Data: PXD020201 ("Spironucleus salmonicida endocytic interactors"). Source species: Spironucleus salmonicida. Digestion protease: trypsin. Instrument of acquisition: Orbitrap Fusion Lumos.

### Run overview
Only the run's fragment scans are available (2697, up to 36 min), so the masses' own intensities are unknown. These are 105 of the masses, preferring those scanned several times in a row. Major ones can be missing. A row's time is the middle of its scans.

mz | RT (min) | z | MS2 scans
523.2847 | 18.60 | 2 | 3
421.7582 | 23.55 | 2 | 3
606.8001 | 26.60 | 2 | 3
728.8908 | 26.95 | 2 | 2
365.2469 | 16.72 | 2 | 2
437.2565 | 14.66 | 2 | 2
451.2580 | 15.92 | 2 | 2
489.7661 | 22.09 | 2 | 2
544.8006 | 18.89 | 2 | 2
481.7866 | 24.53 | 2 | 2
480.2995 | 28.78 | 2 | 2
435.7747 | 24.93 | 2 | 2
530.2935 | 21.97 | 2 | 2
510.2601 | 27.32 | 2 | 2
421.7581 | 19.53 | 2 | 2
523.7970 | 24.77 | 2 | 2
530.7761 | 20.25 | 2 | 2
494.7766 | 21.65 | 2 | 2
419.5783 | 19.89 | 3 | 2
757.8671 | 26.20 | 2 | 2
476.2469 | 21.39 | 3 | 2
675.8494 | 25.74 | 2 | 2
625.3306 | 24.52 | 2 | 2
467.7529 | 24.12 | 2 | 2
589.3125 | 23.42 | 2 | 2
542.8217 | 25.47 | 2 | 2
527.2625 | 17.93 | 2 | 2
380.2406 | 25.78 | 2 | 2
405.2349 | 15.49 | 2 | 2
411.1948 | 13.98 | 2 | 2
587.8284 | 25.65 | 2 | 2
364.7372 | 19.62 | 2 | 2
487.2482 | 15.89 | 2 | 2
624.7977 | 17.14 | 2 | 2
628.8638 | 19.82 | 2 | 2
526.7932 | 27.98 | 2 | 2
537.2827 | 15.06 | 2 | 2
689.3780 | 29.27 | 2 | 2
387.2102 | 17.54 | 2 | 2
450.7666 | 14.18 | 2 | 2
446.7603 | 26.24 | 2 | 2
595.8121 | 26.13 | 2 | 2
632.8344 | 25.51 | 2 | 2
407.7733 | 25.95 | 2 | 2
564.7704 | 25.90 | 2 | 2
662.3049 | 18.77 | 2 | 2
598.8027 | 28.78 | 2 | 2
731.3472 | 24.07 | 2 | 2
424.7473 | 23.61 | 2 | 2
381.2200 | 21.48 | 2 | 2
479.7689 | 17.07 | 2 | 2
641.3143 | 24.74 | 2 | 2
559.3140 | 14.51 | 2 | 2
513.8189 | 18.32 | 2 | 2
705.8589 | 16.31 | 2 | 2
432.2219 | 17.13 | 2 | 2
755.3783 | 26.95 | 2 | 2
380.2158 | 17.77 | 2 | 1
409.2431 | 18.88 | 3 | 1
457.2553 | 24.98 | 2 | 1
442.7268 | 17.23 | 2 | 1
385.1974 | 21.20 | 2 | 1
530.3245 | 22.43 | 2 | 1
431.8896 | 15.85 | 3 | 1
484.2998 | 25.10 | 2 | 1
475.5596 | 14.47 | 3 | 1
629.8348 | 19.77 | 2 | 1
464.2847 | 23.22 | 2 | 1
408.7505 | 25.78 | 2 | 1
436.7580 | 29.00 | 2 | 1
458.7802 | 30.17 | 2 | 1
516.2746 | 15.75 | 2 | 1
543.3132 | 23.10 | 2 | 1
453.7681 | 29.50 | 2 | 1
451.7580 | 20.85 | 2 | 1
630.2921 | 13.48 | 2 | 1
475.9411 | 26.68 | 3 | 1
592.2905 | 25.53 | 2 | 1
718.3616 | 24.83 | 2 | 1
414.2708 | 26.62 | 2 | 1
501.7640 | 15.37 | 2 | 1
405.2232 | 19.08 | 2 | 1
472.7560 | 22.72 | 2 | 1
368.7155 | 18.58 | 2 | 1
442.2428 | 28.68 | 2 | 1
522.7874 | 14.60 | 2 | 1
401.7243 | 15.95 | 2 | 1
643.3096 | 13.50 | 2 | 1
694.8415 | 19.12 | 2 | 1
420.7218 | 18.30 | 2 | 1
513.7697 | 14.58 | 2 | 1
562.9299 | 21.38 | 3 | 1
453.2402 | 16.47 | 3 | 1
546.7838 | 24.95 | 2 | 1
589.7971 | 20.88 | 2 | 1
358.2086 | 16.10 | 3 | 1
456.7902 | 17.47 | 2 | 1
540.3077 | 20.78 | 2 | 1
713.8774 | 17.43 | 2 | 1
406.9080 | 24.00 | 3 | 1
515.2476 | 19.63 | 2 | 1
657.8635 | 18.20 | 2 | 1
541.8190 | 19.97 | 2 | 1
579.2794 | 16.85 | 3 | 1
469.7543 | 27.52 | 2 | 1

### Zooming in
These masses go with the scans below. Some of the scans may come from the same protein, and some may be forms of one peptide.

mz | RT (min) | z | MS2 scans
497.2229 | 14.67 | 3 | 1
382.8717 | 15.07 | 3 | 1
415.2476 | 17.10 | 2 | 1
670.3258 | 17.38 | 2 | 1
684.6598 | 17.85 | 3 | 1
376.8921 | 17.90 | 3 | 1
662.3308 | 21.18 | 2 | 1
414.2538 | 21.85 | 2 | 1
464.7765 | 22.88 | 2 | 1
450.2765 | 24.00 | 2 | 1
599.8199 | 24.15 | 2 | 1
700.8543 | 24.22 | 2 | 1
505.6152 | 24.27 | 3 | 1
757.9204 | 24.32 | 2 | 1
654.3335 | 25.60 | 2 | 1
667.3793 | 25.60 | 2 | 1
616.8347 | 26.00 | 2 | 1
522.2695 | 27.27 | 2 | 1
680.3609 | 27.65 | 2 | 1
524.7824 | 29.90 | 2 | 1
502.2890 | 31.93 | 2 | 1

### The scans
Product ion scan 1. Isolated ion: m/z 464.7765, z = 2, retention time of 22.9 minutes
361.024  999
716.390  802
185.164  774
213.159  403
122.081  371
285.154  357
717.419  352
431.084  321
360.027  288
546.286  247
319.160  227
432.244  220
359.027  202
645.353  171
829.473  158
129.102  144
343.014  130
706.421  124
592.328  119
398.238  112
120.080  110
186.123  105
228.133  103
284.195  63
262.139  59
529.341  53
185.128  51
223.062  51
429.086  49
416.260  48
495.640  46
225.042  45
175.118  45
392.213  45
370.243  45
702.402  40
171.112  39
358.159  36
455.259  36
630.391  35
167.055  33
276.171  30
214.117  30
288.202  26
Peak assignments:
- 262.139: y2 +KD
- 319.160: y3 +G
- 432.244: y4 +I
- 546.286: y5 +N
- 645.353: y6 +V
- 716.390: y7 +A
- 829.473: y8 +L
- 213.159: b2 +VL
- 284.195: b3 +A
- 185.164: a2
- 171.112: int(AV)
- 185.128: int(LA)
- 186.123: int(GK)
- 214.117: int(VN)
- 228.133: int(NI)
- 285.154: int(AVN)
- 398.238: int(LAVN)
Sequence: VLAVNIGKD
Confidence: very high, 99%
From: Sec24 (SS50377_15815, V6LID4)

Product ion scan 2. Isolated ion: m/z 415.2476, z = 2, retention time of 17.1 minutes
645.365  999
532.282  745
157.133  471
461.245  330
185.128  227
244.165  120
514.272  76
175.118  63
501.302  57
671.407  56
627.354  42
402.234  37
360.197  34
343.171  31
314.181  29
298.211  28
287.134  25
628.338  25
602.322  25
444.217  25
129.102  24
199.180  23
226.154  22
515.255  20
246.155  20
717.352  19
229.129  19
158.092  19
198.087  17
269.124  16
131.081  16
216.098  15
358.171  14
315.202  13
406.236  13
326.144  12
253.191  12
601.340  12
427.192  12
Peak assignments:
- 175.118: y1 +R
- 246.155: y2 +A
- 360.197: y3 +N
- 461.245: y4 +T
- 532.282: y5 +A
- 645.365: y6 +I
- 185.128: b2 +AI
- 298.211: b3 +I
- 158.092: y1-NH3
- 229.129: y2-NH3
- 343.171: y3-NH3
- 444.217: y4-NH3
- 514.272: y5-H2O
- 515.255: y5-NH3
- 627.354: y6-H2O
- 628.338: y6-NH3
- 314.181: y6-H2O^2
- 157.133: a2
- 198.087: int(TN-H2O)
- 216.098: int(TN)
- 269.124: int(ATN-H2O)
- 287.134: int(ATN)
- 358.171: int(ATNA)
Sequence: AIIATNAR
Confidence: very high, 99%
From: Radial spokehead-like protein (SS50377_16655, V6LH27)

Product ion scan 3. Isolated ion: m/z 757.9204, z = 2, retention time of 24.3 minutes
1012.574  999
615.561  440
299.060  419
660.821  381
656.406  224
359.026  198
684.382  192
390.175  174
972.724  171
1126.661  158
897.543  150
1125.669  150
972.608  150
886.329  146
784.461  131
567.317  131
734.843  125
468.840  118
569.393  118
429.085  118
Peak assignments:
- 656.406: y7
- 784.461: y8 +Q
- 897.543: y9 +L
- 1012.574: y10 +D
- 684.382: y13^2 +NQI
- 390.175: b3 +FNQ
Sequence: FNQIDLQGIGKGPK
Confidence: high, 90%
From: Radial spokehead-like protein (SS50377_16655, V6LH27)

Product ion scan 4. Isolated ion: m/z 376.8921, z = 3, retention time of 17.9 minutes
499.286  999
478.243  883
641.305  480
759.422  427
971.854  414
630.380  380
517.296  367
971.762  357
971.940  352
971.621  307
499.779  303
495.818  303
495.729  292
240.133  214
Peak assignments:
- 517.296: y4
- 630.380: y5 +L
- 759.422: y6 +E
- 499.286: b4
- 499.779: y8-NH3^2
Sequence: LQKELELQK
Confidence: high, 90%
From: Radial spokehead-like protein (SS50377_16655, V6LH27)

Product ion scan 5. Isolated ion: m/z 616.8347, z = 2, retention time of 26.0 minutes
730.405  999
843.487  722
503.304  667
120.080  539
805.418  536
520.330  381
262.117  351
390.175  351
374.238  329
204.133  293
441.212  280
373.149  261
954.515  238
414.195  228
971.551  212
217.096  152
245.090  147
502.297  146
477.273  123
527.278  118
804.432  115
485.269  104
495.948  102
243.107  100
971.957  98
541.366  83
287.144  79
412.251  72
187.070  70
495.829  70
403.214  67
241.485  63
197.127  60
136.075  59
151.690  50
Relative to scan 3, the neutral mass is about 282.17 Da lighter. Recurring here: that scan's b3. Shifted by that mass: scan 3's y7 to 374.238 (y4 here), y8 to 502.297 (y5 here), y10 to 730.405 (y7 here).
Peak assignments:
- 204.133: y2 +GK
- 374.238: y4 +GI
- 502.297: y5 +Q
- 730.405: y7 +DL
- 843.487: y8 +I
- 971.551: y9 +Q
- 262.117: b2 +FN
- 390.175: b3 +Q
- 485.269: y5-NH3
- 954.515: y9-NH3
- 477.273: y9-H2O^2
- 245.090: b2-NH3
- 373.149: b3-NH3
- 243.107: int(NQ)
- 412.251: int(LQGI)
- 414.195: int(DLQG)
- 120.080: Imm-F
Sequence: FNQIDLQGIGK
Confidence: very high, 99%
From: Radial spokehead-like protein (SS50377_16655, V6LH27)

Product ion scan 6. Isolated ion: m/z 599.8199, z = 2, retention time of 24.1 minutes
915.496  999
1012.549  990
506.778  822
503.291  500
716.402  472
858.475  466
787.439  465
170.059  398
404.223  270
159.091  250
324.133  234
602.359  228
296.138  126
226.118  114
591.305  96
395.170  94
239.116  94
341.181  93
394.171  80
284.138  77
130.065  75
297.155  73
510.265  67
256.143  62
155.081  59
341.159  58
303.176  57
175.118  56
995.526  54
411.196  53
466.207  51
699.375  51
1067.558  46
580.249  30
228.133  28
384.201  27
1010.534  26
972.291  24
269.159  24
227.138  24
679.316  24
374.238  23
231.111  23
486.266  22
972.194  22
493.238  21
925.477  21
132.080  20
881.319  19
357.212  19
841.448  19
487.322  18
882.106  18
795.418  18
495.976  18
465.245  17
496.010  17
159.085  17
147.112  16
Peak assignments:
- 175.118: y1 +R
- 303.176: y3 +GA
- 404.223: y4 +T
- 503.291: y5 +V
- 602.359: y6 +V
- 716.402: y7 +N
- 787.439: y8 +A
- 858.475: y9 +A
- 915.496: y10 +G
- 1012.549: y11 +P
- 506.778: y11^2
- 284.138: b2 +WP
- 341.159: b3 +G
- 795.418: b8
- 486.266: y5-NH3
- 699.375: y7-NH3
- 841.448: y9-NH3
- 995.526: y11-NH3
- 580.249: b6-NH3
- 679.316: b7-NH3
- 256.143: a2
- 591.305: parent-NH3^2
- 155.081: int(PG)
- 226.118: int(PGA)
- 297.155: int(PGAA)
- 357.212: int(VVTG)
- 411.196: int(PGAAN)
- 510.265: int(PGAANV)
- 159.091: Imm-W
Sequence: WPGAANVVTGAR
Confidence: very high, 99%
From: Radial spokehead-like protein (SS50377_16655, V6LH27)

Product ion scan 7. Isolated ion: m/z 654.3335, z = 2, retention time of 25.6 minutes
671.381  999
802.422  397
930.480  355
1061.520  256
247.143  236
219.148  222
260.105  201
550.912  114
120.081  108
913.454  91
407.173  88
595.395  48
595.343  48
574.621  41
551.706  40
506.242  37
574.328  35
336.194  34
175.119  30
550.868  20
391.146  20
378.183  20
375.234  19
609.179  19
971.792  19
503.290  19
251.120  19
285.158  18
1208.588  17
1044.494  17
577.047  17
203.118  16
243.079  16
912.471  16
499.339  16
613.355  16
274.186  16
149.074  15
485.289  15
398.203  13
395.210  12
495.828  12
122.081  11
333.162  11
Peak assignments:
- 175.119: y1 +R
- 274.186: y2 +V
- 375.234: y3 +T
- 503.290: y4 +Q
- 574.328: y5 +A
- 671.381: y6 +P
- 336.194: y6^2
- 802.422: y7 +M
- 930.480: y8 +Q
- 1061.520: y9 +M
- 1208.588: y10 +F
- 247.143: b2 +VF
- 378.183: b3 +M
- 506.242: b4 +Q
- 912.471: y8-H2O
- 913.454: y8-NH3
- 1044.494: y9-NH3
- 219.148: a2
- 260.105: int(MQ)
- 391.146: int(MQM)
- 398.203: int(PAQT)
- 407.173: int(FMQ)
- 120.081: Imm-F
Sequence: VFMQMPAQTVR
Confidence: very high, 99%
From: Radial spokehead-like protein (SS50377_16655, V6LH27)

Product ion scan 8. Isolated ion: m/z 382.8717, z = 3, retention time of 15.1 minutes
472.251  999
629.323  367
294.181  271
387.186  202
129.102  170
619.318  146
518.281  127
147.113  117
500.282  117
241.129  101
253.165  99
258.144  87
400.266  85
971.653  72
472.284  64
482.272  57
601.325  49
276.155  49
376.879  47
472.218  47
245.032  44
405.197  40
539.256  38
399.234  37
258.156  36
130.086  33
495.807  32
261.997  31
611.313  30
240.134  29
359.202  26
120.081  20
Peak assignments:
- 147.113: y1 +K
- 276.155: y2 +E
- 405.197: y3 +E
- 518.281: y4 +I
- 399.234: b3 +LRE
- 500.282: b4 +T
- 629.323: b5 +E
- 129.102: y1-H2O
- 130.086: y1-NH3
- 258.144: y2-H2O
- 387.186: y3-H2O
- 253.165: b2-NH3
- 482.272: b4-H2O
- 611.313: b5-H2O
- 472.284: a4
- 601.325: a5
Sequence: LRETEIEEK
Confidence: very high, 99%
From: Radial spokehead-like protein (SS50377_16655, V6LH27)

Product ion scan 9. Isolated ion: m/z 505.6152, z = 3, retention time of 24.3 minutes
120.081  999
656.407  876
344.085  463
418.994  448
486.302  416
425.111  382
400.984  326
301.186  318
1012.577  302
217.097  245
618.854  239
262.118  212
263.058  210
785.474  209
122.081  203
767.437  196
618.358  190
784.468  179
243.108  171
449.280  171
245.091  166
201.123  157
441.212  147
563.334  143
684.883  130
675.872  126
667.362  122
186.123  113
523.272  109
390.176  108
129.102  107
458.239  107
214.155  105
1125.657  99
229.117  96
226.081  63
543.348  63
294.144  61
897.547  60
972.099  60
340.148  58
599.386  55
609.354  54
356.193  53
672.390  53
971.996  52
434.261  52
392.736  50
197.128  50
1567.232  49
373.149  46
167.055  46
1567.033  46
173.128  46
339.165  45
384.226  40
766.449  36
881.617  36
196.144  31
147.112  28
Same neutral mass as scan 3, in a different charge state and at about the same time. The peaks in common include scan 3's b3, y7, y8, y9 and y10.
Peak assignments:
- 147.112: y1 +K
- 301.186: y3 +GP
- 486.302: y5 +GK
- 599.386: y6 +I
- 656.407: y7 +G
- 784.468: y8 +Q
- 392.736: y8^2
- 897.547: y9 +L
- 449.280: y9^2
- 1012.577: y10 +D
- 1125.657: y11 +I
- 563.334: y11^2
- 262.118: b2 +FN
- 390.176: b3 +Q
- 129.102: y1-H2O
- 767.437: y8-NH3
- 384.226: y8-NH3^2
- 618.358: y12-H2O^2
- 618.854: y12-NH3^2
- 245.091: b2-NH3
- 373.149: b3-NH3
- 186.123: int(GK)
- 201.123: int(ID-CO)
- 229.117: int(ID)
- 243.108: int(NQ)
- 356.193: int(NQI)
- 120.081: Imm-F
Sequence: FNQIDLQGIGKGPK
Confidence: very high, 99%
From: Radial spokehead-like protein (SS50377_16655, V6LH27)

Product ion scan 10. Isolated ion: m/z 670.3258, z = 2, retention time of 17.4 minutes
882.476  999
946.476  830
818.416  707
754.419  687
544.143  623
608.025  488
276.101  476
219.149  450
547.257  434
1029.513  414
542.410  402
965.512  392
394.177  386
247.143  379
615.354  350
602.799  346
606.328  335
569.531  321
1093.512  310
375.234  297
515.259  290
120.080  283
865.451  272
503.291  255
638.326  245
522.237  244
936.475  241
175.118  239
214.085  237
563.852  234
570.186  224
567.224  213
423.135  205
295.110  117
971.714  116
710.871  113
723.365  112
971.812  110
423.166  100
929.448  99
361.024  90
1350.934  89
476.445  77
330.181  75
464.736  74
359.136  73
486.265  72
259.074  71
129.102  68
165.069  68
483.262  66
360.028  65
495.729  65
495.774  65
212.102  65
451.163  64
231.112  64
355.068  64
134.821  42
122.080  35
Compared with scan 7, the neutral mass is about 31.98 Da heavier. Recurring here: that scan's b2, y1, y3 and y4. Shifted by that mass: scan 7's y9 to 1093.512.
Peak assignments:
- 175.118: y1 +R
- 375.234: y3 +TV
- 503.291: y4 +Q
- 818.416: y7 +M(ox)PA
- 946.476: y8 +Q
- 1093.512: y9 +M(ox)
- 547.257: y9^2
- 247.143: b2 +VF
- 394.177: b3 +M(ox)
- 522.237: b4 +Q
- 486.265: y4-NH3
- 754.419: y7-CH4SO
- 882.476: y8-CH4SO
- 929.448: y8-NH3
- 464.736: y8-H2O^2
- 1029.513: y9-CH4SO
- 515.259: y9-CH4SO^2
- 330.181: b3-CH4SO
- 219.149: a2
- 638.326: parent-CH4SO^2
- 423.135: int(M(ox)QM(ox))
- 423.166: int(FM(ox)Q)
- 120.080: Imm-F
Sequence: VFM(ox)QM(ox)PAQTVR
Confidence: very high, 98%
From: Radial spokehead-like protein (SS50377_16655, V6LH27)

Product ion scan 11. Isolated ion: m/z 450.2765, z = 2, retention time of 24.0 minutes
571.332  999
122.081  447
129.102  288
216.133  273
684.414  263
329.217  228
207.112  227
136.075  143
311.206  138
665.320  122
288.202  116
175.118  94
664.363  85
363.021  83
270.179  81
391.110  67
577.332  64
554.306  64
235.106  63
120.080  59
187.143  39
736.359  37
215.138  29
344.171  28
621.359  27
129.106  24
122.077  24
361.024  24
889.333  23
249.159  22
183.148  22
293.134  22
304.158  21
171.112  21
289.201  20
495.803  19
Peak assignments:
- 175.118: y1 +R
- 571.332: y4 +PLW
- 684.414: y5 +I
- 216.133: b2 +SK
- 329.217: b3 +I
- 270.179: b5^2 +PL
- 344.171: y2-NH3
- 554.306: y4-NH3
- 311.206: b3-H2O
Sequence: SKIPLWR
Confidence: high, 90%
From: Radial spokehead-like protein (SS50377_16655, V6LH27)

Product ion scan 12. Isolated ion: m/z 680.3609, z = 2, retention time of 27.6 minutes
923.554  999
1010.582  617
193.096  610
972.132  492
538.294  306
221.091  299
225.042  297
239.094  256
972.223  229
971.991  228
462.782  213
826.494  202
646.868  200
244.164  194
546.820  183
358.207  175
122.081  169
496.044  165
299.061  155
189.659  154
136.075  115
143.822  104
Peak assignments:
- 244.164: y2 +PK
- 358.207: y3 +N
- 826.494: y7
- 923.554: y8 +P
- 1010.582: y9 +S
- 221.091: b2 +GY
- 193.096: a2
- 136.075: Imm-Y
Sequence: GYESPELLLNPK
Confidence: very high, 99%
From: Radial spokehead-like protein (SS50377_16655, V6LH27)

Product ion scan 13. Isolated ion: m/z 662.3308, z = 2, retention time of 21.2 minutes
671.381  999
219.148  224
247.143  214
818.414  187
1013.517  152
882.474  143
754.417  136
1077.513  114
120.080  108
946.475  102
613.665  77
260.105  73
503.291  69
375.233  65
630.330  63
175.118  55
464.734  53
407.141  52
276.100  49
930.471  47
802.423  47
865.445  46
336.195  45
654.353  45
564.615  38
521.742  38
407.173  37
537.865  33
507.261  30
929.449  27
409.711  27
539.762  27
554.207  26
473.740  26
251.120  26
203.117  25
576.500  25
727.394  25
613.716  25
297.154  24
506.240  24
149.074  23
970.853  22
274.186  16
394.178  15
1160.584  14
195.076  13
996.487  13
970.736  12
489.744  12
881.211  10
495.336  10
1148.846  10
Compared with scan 10, this peptide measures about 15.99 Da lighter. Recurring here: scan 10's b2, y1, y3, y4, y7 and y8. Moved by the same mass: that scan's b4 to 506.240, y9 to 1077.513.
Peak assignments:
- 175.118: y1 +R
- 274.186: y2 +V
- 375.233: y3 +T
- 503.291: y4 +Q
- 671.381: y6 +PA
- 336.195: y6^2
- 818.414: y7 +M(ox)
- 409.711: y7^2
- 946.475: y8 +Q
- 473.740: y8^2
- 1077.513: y9 +M
- 247.143: b2 +VF
- 506.240: b4 +MQ
- 654.353: y6-NH3
- 754.417: y7-CH4SO
- 882.474: y8-CH4SO
- 929.449: y8-NH3
- 464.734: y8-H2O^2
- 1013.517: y9-CH4SO
- 1160.584: y10-CH4SO
- 219.148: a2
- 630.330: parent-CH4SO^2
- 260.105: int(MQ)
- 276.100: int(QM(ox))
- 297.154: int(PAQ)
- 407.141: int(MQM(ox))
- 407.173: int(FMQ)
- 554.207: int(FMQM(ox))
- 120.080: Imm-F
Sequence: VFMQM(ox)PAQTVR
Confidence: very high, 99%
From: Radial spokehead-like protein (SS50377_16655, V6LH27)

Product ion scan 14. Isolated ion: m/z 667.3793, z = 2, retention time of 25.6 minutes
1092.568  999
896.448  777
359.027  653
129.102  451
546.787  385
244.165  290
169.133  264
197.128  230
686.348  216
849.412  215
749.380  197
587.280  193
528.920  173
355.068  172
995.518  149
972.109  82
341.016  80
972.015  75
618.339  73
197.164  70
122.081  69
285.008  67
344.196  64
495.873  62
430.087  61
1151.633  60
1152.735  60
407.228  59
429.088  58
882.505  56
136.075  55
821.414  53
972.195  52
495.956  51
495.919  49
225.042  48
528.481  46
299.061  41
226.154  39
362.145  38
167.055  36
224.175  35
Peak assignments:
- 244.165: y2 +PK
- 407.228: y3 +Y
- 749.380: y7
- 896.448: y8 +F
- 995.518: y9 +V
- 1092.568: y10 +P
- 546.787: y10^2
- 129.102: y1-H2O
- 226.154: y2-H2O
- 224.175: b2-H2O
- 169.133: int(PV-CO)
- 197.128: int(PV)
- 344.196: int(PVF)
- 587.280: int(PVFGGE)
- 136.075: Imm-Y
Sequence: KIPVFGGEVYPK
Confidence: very high, 99%
From: Radial spokehead-like protein (SS50377_16655, V6LH27)

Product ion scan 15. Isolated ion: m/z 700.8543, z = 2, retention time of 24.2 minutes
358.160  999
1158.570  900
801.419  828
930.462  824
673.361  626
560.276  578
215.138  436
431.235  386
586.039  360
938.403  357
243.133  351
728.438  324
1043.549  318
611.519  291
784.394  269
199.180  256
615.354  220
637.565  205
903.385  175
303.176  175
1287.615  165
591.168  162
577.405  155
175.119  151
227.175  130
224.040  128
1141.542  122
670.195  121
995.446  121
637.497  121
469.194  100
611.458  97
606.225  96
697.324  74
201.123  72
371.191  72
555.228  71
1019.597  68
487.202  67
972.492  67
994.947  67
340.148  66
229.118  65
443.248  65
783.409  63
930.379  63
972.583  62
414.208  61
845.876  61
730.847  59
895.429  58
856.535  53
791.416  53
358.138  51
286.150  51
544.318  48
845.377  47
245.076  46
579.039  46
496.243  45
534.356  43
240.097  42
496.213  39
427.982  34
Peak assignments:
- 175.119: y1 +R
- 303.176: y2 +Q
- 431.235: y3 +Q
- 560.276: y4 +E
- 673.361: y5 +L
- 801.419: y6 +Q
- 930.462: y7 +E
- 1043.549: y8 +L
- 1158.570: y9 +D
- 1287.615: y10 +E
- 243.133: b2 +IE
- 358.160: b3 +D
- 286.150: y2-NH3
- 414.208: y3-NH3
- 783.409: y6-H2O
- 784.394: y6-NH3
- 1141.542: y9-NH3
- 340.148: b3-H2O
- 215.138: a2
- 201.123: int(DL-CO)
- 229.118: int(DL)
- 245.076: int(ED)
- 371.191: int(LEQ)
- 487.202: int(EDLE)
Sequence: IEDLEQLEQQR
Confidence: very high, 99%
From: Radial spokehead-like protein (SS50377_16655, V6LH27)

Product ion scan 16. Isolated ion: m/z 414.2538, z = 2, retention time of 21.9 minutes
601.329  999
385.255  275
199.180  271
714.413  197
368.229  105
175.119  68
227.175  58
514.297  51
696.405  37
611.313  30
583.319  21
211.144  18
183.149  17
Peak assignments:
- 175.119: y1 +R
- 385.255: y3 +PL
- 514.297: y4 +E
- 601.329: y5 +S
- 714.413: y6 +L
- 227.175: b2 +LL
- 368.229: y3-NH3
- 583.319: y5-H2O
- 696.405: y6-H2O
- 199.180: a2
- 183.149: int(PL-CO)
- 211.144: int(PL)
Sequence: LLSEPLR
Confidence: high, 95%
From: Radial spokehead-like protein (SS50377_16655, V6LH27)

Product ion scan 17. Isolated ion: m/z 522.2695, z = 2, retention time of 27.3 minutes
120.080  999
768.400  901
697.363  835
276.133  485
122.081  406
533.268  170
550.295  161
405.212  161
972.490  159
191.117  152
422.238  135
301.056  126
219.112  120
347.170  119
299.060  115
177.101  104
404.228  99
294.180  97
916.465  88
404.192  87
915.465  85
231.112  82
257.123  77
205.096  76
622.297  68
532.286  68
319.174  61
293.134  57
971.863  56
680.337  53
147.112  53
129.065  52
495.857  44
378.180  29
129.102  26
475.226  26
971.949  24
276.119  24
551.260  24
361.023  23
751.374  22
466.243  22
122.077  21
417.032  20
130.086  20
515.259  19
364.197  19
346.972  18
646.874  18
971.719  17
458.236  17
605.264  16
Peak assignments:
- 147.112: y1 +K
- 294.180: y2 +F
- 422.238: y3 +Q
- 550.295: y4 +Q
- 697.363: y5 +F
- 768.400: y6 +A
- 915.465: y7 +F
- 458.236: y7^2
- 972.490: y8 +G
- 129.065: b2 +AG
- 276.133: b3 +F
- 347.170: b4 +A
- 622.297: b6 +FQ
- 129.102: y1-H2O
- 130.086: y1-NH3
- 404.228: y3-H2O
- 405.212: y3-NH3
- 532.286: y4-H2O
- 533.268: y4-NH3
- 680.337: y5-NH3
- 751.374: y6-NH3
- 605.264: b6-NH3
- 319.174: a4
- 177.101: int(GF-CO)
- 191.117: int(FA-CO)
- 205.096: int(GF)
- 219.112: int(FA)
- 257.123: int(QQ)
- 404.192: int(FQQ)
- 475.226: int(AFQQ)
- 551.260: int(FQQF)
- 120.080: Imm-F
- 916.465: y7 M+1
Sequence: AGFAFQQFK
Confidence: very high, 99%
From: Radial spokehead-like protein (SS50377_16655, V6LH27)

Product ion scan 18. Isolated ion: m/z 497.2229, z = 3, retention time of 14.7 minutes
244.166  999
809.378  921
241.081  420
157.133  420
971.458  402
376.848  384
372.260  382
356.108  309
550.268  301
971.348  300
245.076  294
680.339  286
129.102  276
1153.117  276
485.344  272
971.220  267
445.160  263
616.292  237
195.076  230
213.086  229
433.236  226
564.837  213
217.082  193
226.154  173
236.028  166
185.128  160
Peak assignments:
- 244.166: y2 +PK
- 372.260: y3 +K
- 485.344: y4 +I
- 616.292: y10^2
- 129.102: y1-H2O
- 226.154: y2-H2O
- 550.268: y9-NH3^2
- 241.081: b2-H2O
- 356.108: b3-H2O
Sequence: EEDEEDEEIKPK
Confidence: high, 90%
From: Radial spokehead-like protein (SS50377_16655, V6LH27)

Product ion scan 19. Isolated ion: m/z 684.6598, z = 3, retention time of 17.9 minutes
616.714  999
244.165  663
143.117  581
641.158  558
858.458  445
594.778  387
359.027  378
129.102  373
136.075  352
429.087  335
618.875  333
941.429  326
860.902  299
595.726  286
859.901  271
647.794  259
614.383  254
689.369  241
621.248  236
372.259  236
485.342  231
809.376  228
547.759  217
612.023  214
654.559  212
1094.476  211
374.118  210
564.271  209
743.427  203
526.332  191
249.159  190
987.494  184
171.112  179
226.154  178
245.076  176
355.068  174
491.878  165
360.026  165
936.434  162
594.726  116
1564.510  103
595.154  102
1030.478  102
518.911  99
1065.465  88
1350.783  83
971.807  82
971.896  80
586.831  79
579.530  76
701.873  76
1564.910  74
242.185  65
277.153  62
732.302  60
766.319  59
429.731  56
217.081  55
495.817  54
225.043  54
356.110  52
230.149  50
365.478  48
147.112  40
Compared with scan 18, this peptide measures about 562.31 Da heavier. Recurring here: that scan's y2, y3 and y4.
Peak assignments:
- 147.112: y1 +K
- 244.165: y2 +P
- 372.259: y3 +K
- 485.342: y4 +I
- 614.383: y5 +E
- 743.427: y6 +E
- 858.458: y7 +D
- 429.731: y7^2
- 987.494: y8 +E
- 809.376: y13^2
- 859.901: y14^2 +T
- 941.429: y15^2 +Y
- 171.112: b2 +GL
- 936.434: b8
- 1065.465: b9 +E
- 129.102: y1-H2O
- 226.154: y2-H2O
- 143.117: a2
- 356.110: int(EED-H2O)
- 374.118: int(EED)
- 136.075: Imm-Y
Sequence: GLYTKEEDEEDEEIKPK
Confidence: very high, 99%
From: Radial spokehead-like protein (SS50377_16655, V6LH27)

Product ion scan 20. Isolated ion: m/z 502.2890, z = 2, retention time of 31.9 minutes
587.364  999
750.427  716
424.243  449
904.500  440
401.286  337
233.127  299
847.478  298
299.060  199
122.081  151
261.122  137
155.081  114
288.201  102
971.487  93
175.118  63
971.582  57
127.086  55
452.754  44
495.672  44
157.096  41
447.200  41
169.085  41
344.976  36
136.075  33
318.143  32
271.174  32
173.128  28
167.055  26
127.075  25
Peak assignments:
- 175.118: y1 +R
- 288.201: y2 +L
- 401.286: y3 +L
- 587.364: y4 +W
- 750.427: y5 +Y
- 847.478: y6 +P
- 424.243: y6^2
- 904.500: y7 +G
- 452.754: y7^2
- 157.096: b2 +VG
- 271.174: y2-NH3
- 127.086: int(GP-CO)
- 155.081: int(GP)
- 233.127: int(PY-CO)
- 261.122: int(PY)
- 318.143: int(GPY)
- 447.200: int(PYW)
- 136.075: Imm-Y
Sequence: VGPYWLLR
Confidence: very high, 99%
From: Radial spokehead-like protein (SS50377_16655, V6LH27)

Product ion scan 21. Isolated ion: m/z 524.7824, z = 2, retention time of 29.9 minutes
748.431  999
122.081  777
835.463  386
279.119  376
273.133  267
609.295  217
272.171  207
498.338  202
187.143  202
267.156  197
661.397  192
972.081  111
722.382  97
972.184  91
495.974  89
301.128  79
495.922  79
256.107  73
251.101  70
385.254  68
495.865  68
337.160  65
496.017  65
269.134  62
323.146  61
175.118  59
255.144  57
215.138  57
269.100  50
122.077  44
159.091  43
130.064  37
Peak assignments:
- 175.118: y1 +R
- 272.171: y2 +P
- 385.254: y3 +L
- 498.338: y4 +L
- 661.397: y5 +Y
- 748.431: y6 +S
- 301.128: b2 +NW
- 255.144: y2-NH3
- 273.133: a2
- 159.091: Imm-W
Sequence: NWSYLLPR
Confidence: very high, 99%
From: Radial spokehead-like protein (SS50377_16655, V6LH27)

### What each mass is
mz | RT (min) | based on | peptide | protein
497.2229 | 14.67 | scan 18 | EEDEEDEEIKPK | Radial spokehead-like protein (V6LH27)
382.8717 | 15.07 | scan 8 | LRETEIEEK | Radial spokehead-like protein (V6LH27)
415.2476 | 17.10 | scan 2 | AIIATNAR | Radial spokehead-like protein (V6LH27)
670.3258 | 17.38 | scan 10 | VFM(ox)QM(ox)PAQTVR | Radial spokehead-like protein (V6LH27)
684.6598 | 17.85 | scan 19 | GLYTKEEDEEDEEIKPK | Radial spokehead-like protein (V6LH27)
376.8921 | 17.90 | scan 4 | LQKELELQK | Radial spokehead-like protein (V6LH27)
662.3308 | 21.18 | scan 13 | VFMQM(ox)PAQTVR | Radial spokehead-like protein (V6LH27)
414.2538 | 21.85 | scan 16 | LLSEPLR | Radial spokehead-like protein (V6LH27)
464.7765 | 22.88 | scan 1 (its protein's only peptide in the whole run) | VLAVNIGKD | Sec24 (V6LID4) (rests on one peptide)
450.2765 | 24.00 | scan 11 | SKIPLWR | Radial spokehead-like protein (V6LH27)
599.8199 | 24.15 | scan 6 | WPGAANVVTGAR | Radial spokehead-like protein (V6LH27)
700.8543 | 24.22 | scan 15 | IEDLEQLEQQR | Radial spokehead-like protein (V6LH27)
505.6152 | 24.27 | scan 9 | FNQIDLQGIGKGPK | Radial spokehead-like protein (V6LH27)
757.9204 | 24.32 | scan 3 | FNQIDLQGIGKGPK | Radial spokehead-like protein (V6LH27)
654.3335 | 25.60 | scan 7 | VFMQMPAQTVR | Radial spokehead-like protein (V6LH27)
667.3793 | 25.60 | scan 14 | KIPVFGGEVYPK | Radial spokehead-like protein (V6LH27)
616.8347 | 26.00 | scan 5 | FNQIDLQGIGK | Radial spokehead-like protein (V6LH27)
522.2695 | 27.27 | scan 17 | AGFAFQQFK | Radial spokehead-like protein (V6LH27)
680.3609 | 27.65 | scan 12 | GYESPELLLNPK | Radial spokehead-like protein (V6LH27)
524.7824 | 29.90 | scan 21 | NWSYLLPR | Radial spokehead-like protein (V6LH27)
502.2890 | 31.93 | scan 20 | VGPYWLLR | Radial spokehead-like protein (V6LH27)

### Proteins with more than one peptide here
- Scans 2, 3, 4, 5, 6, 7, 8, 9, 10, 11, 12, 13, 14, 15, 16, 17, 18, 19, 20 and 21: 17 peptides of Radial spokehead-like protein (SS50377_16655, V6LH27). These scans cover residues 65-73, 157-164, 305-316, 354-362, 383-389, 403-413, 454-481, 532-551, 601-609 and 752-792 of its 874 residues.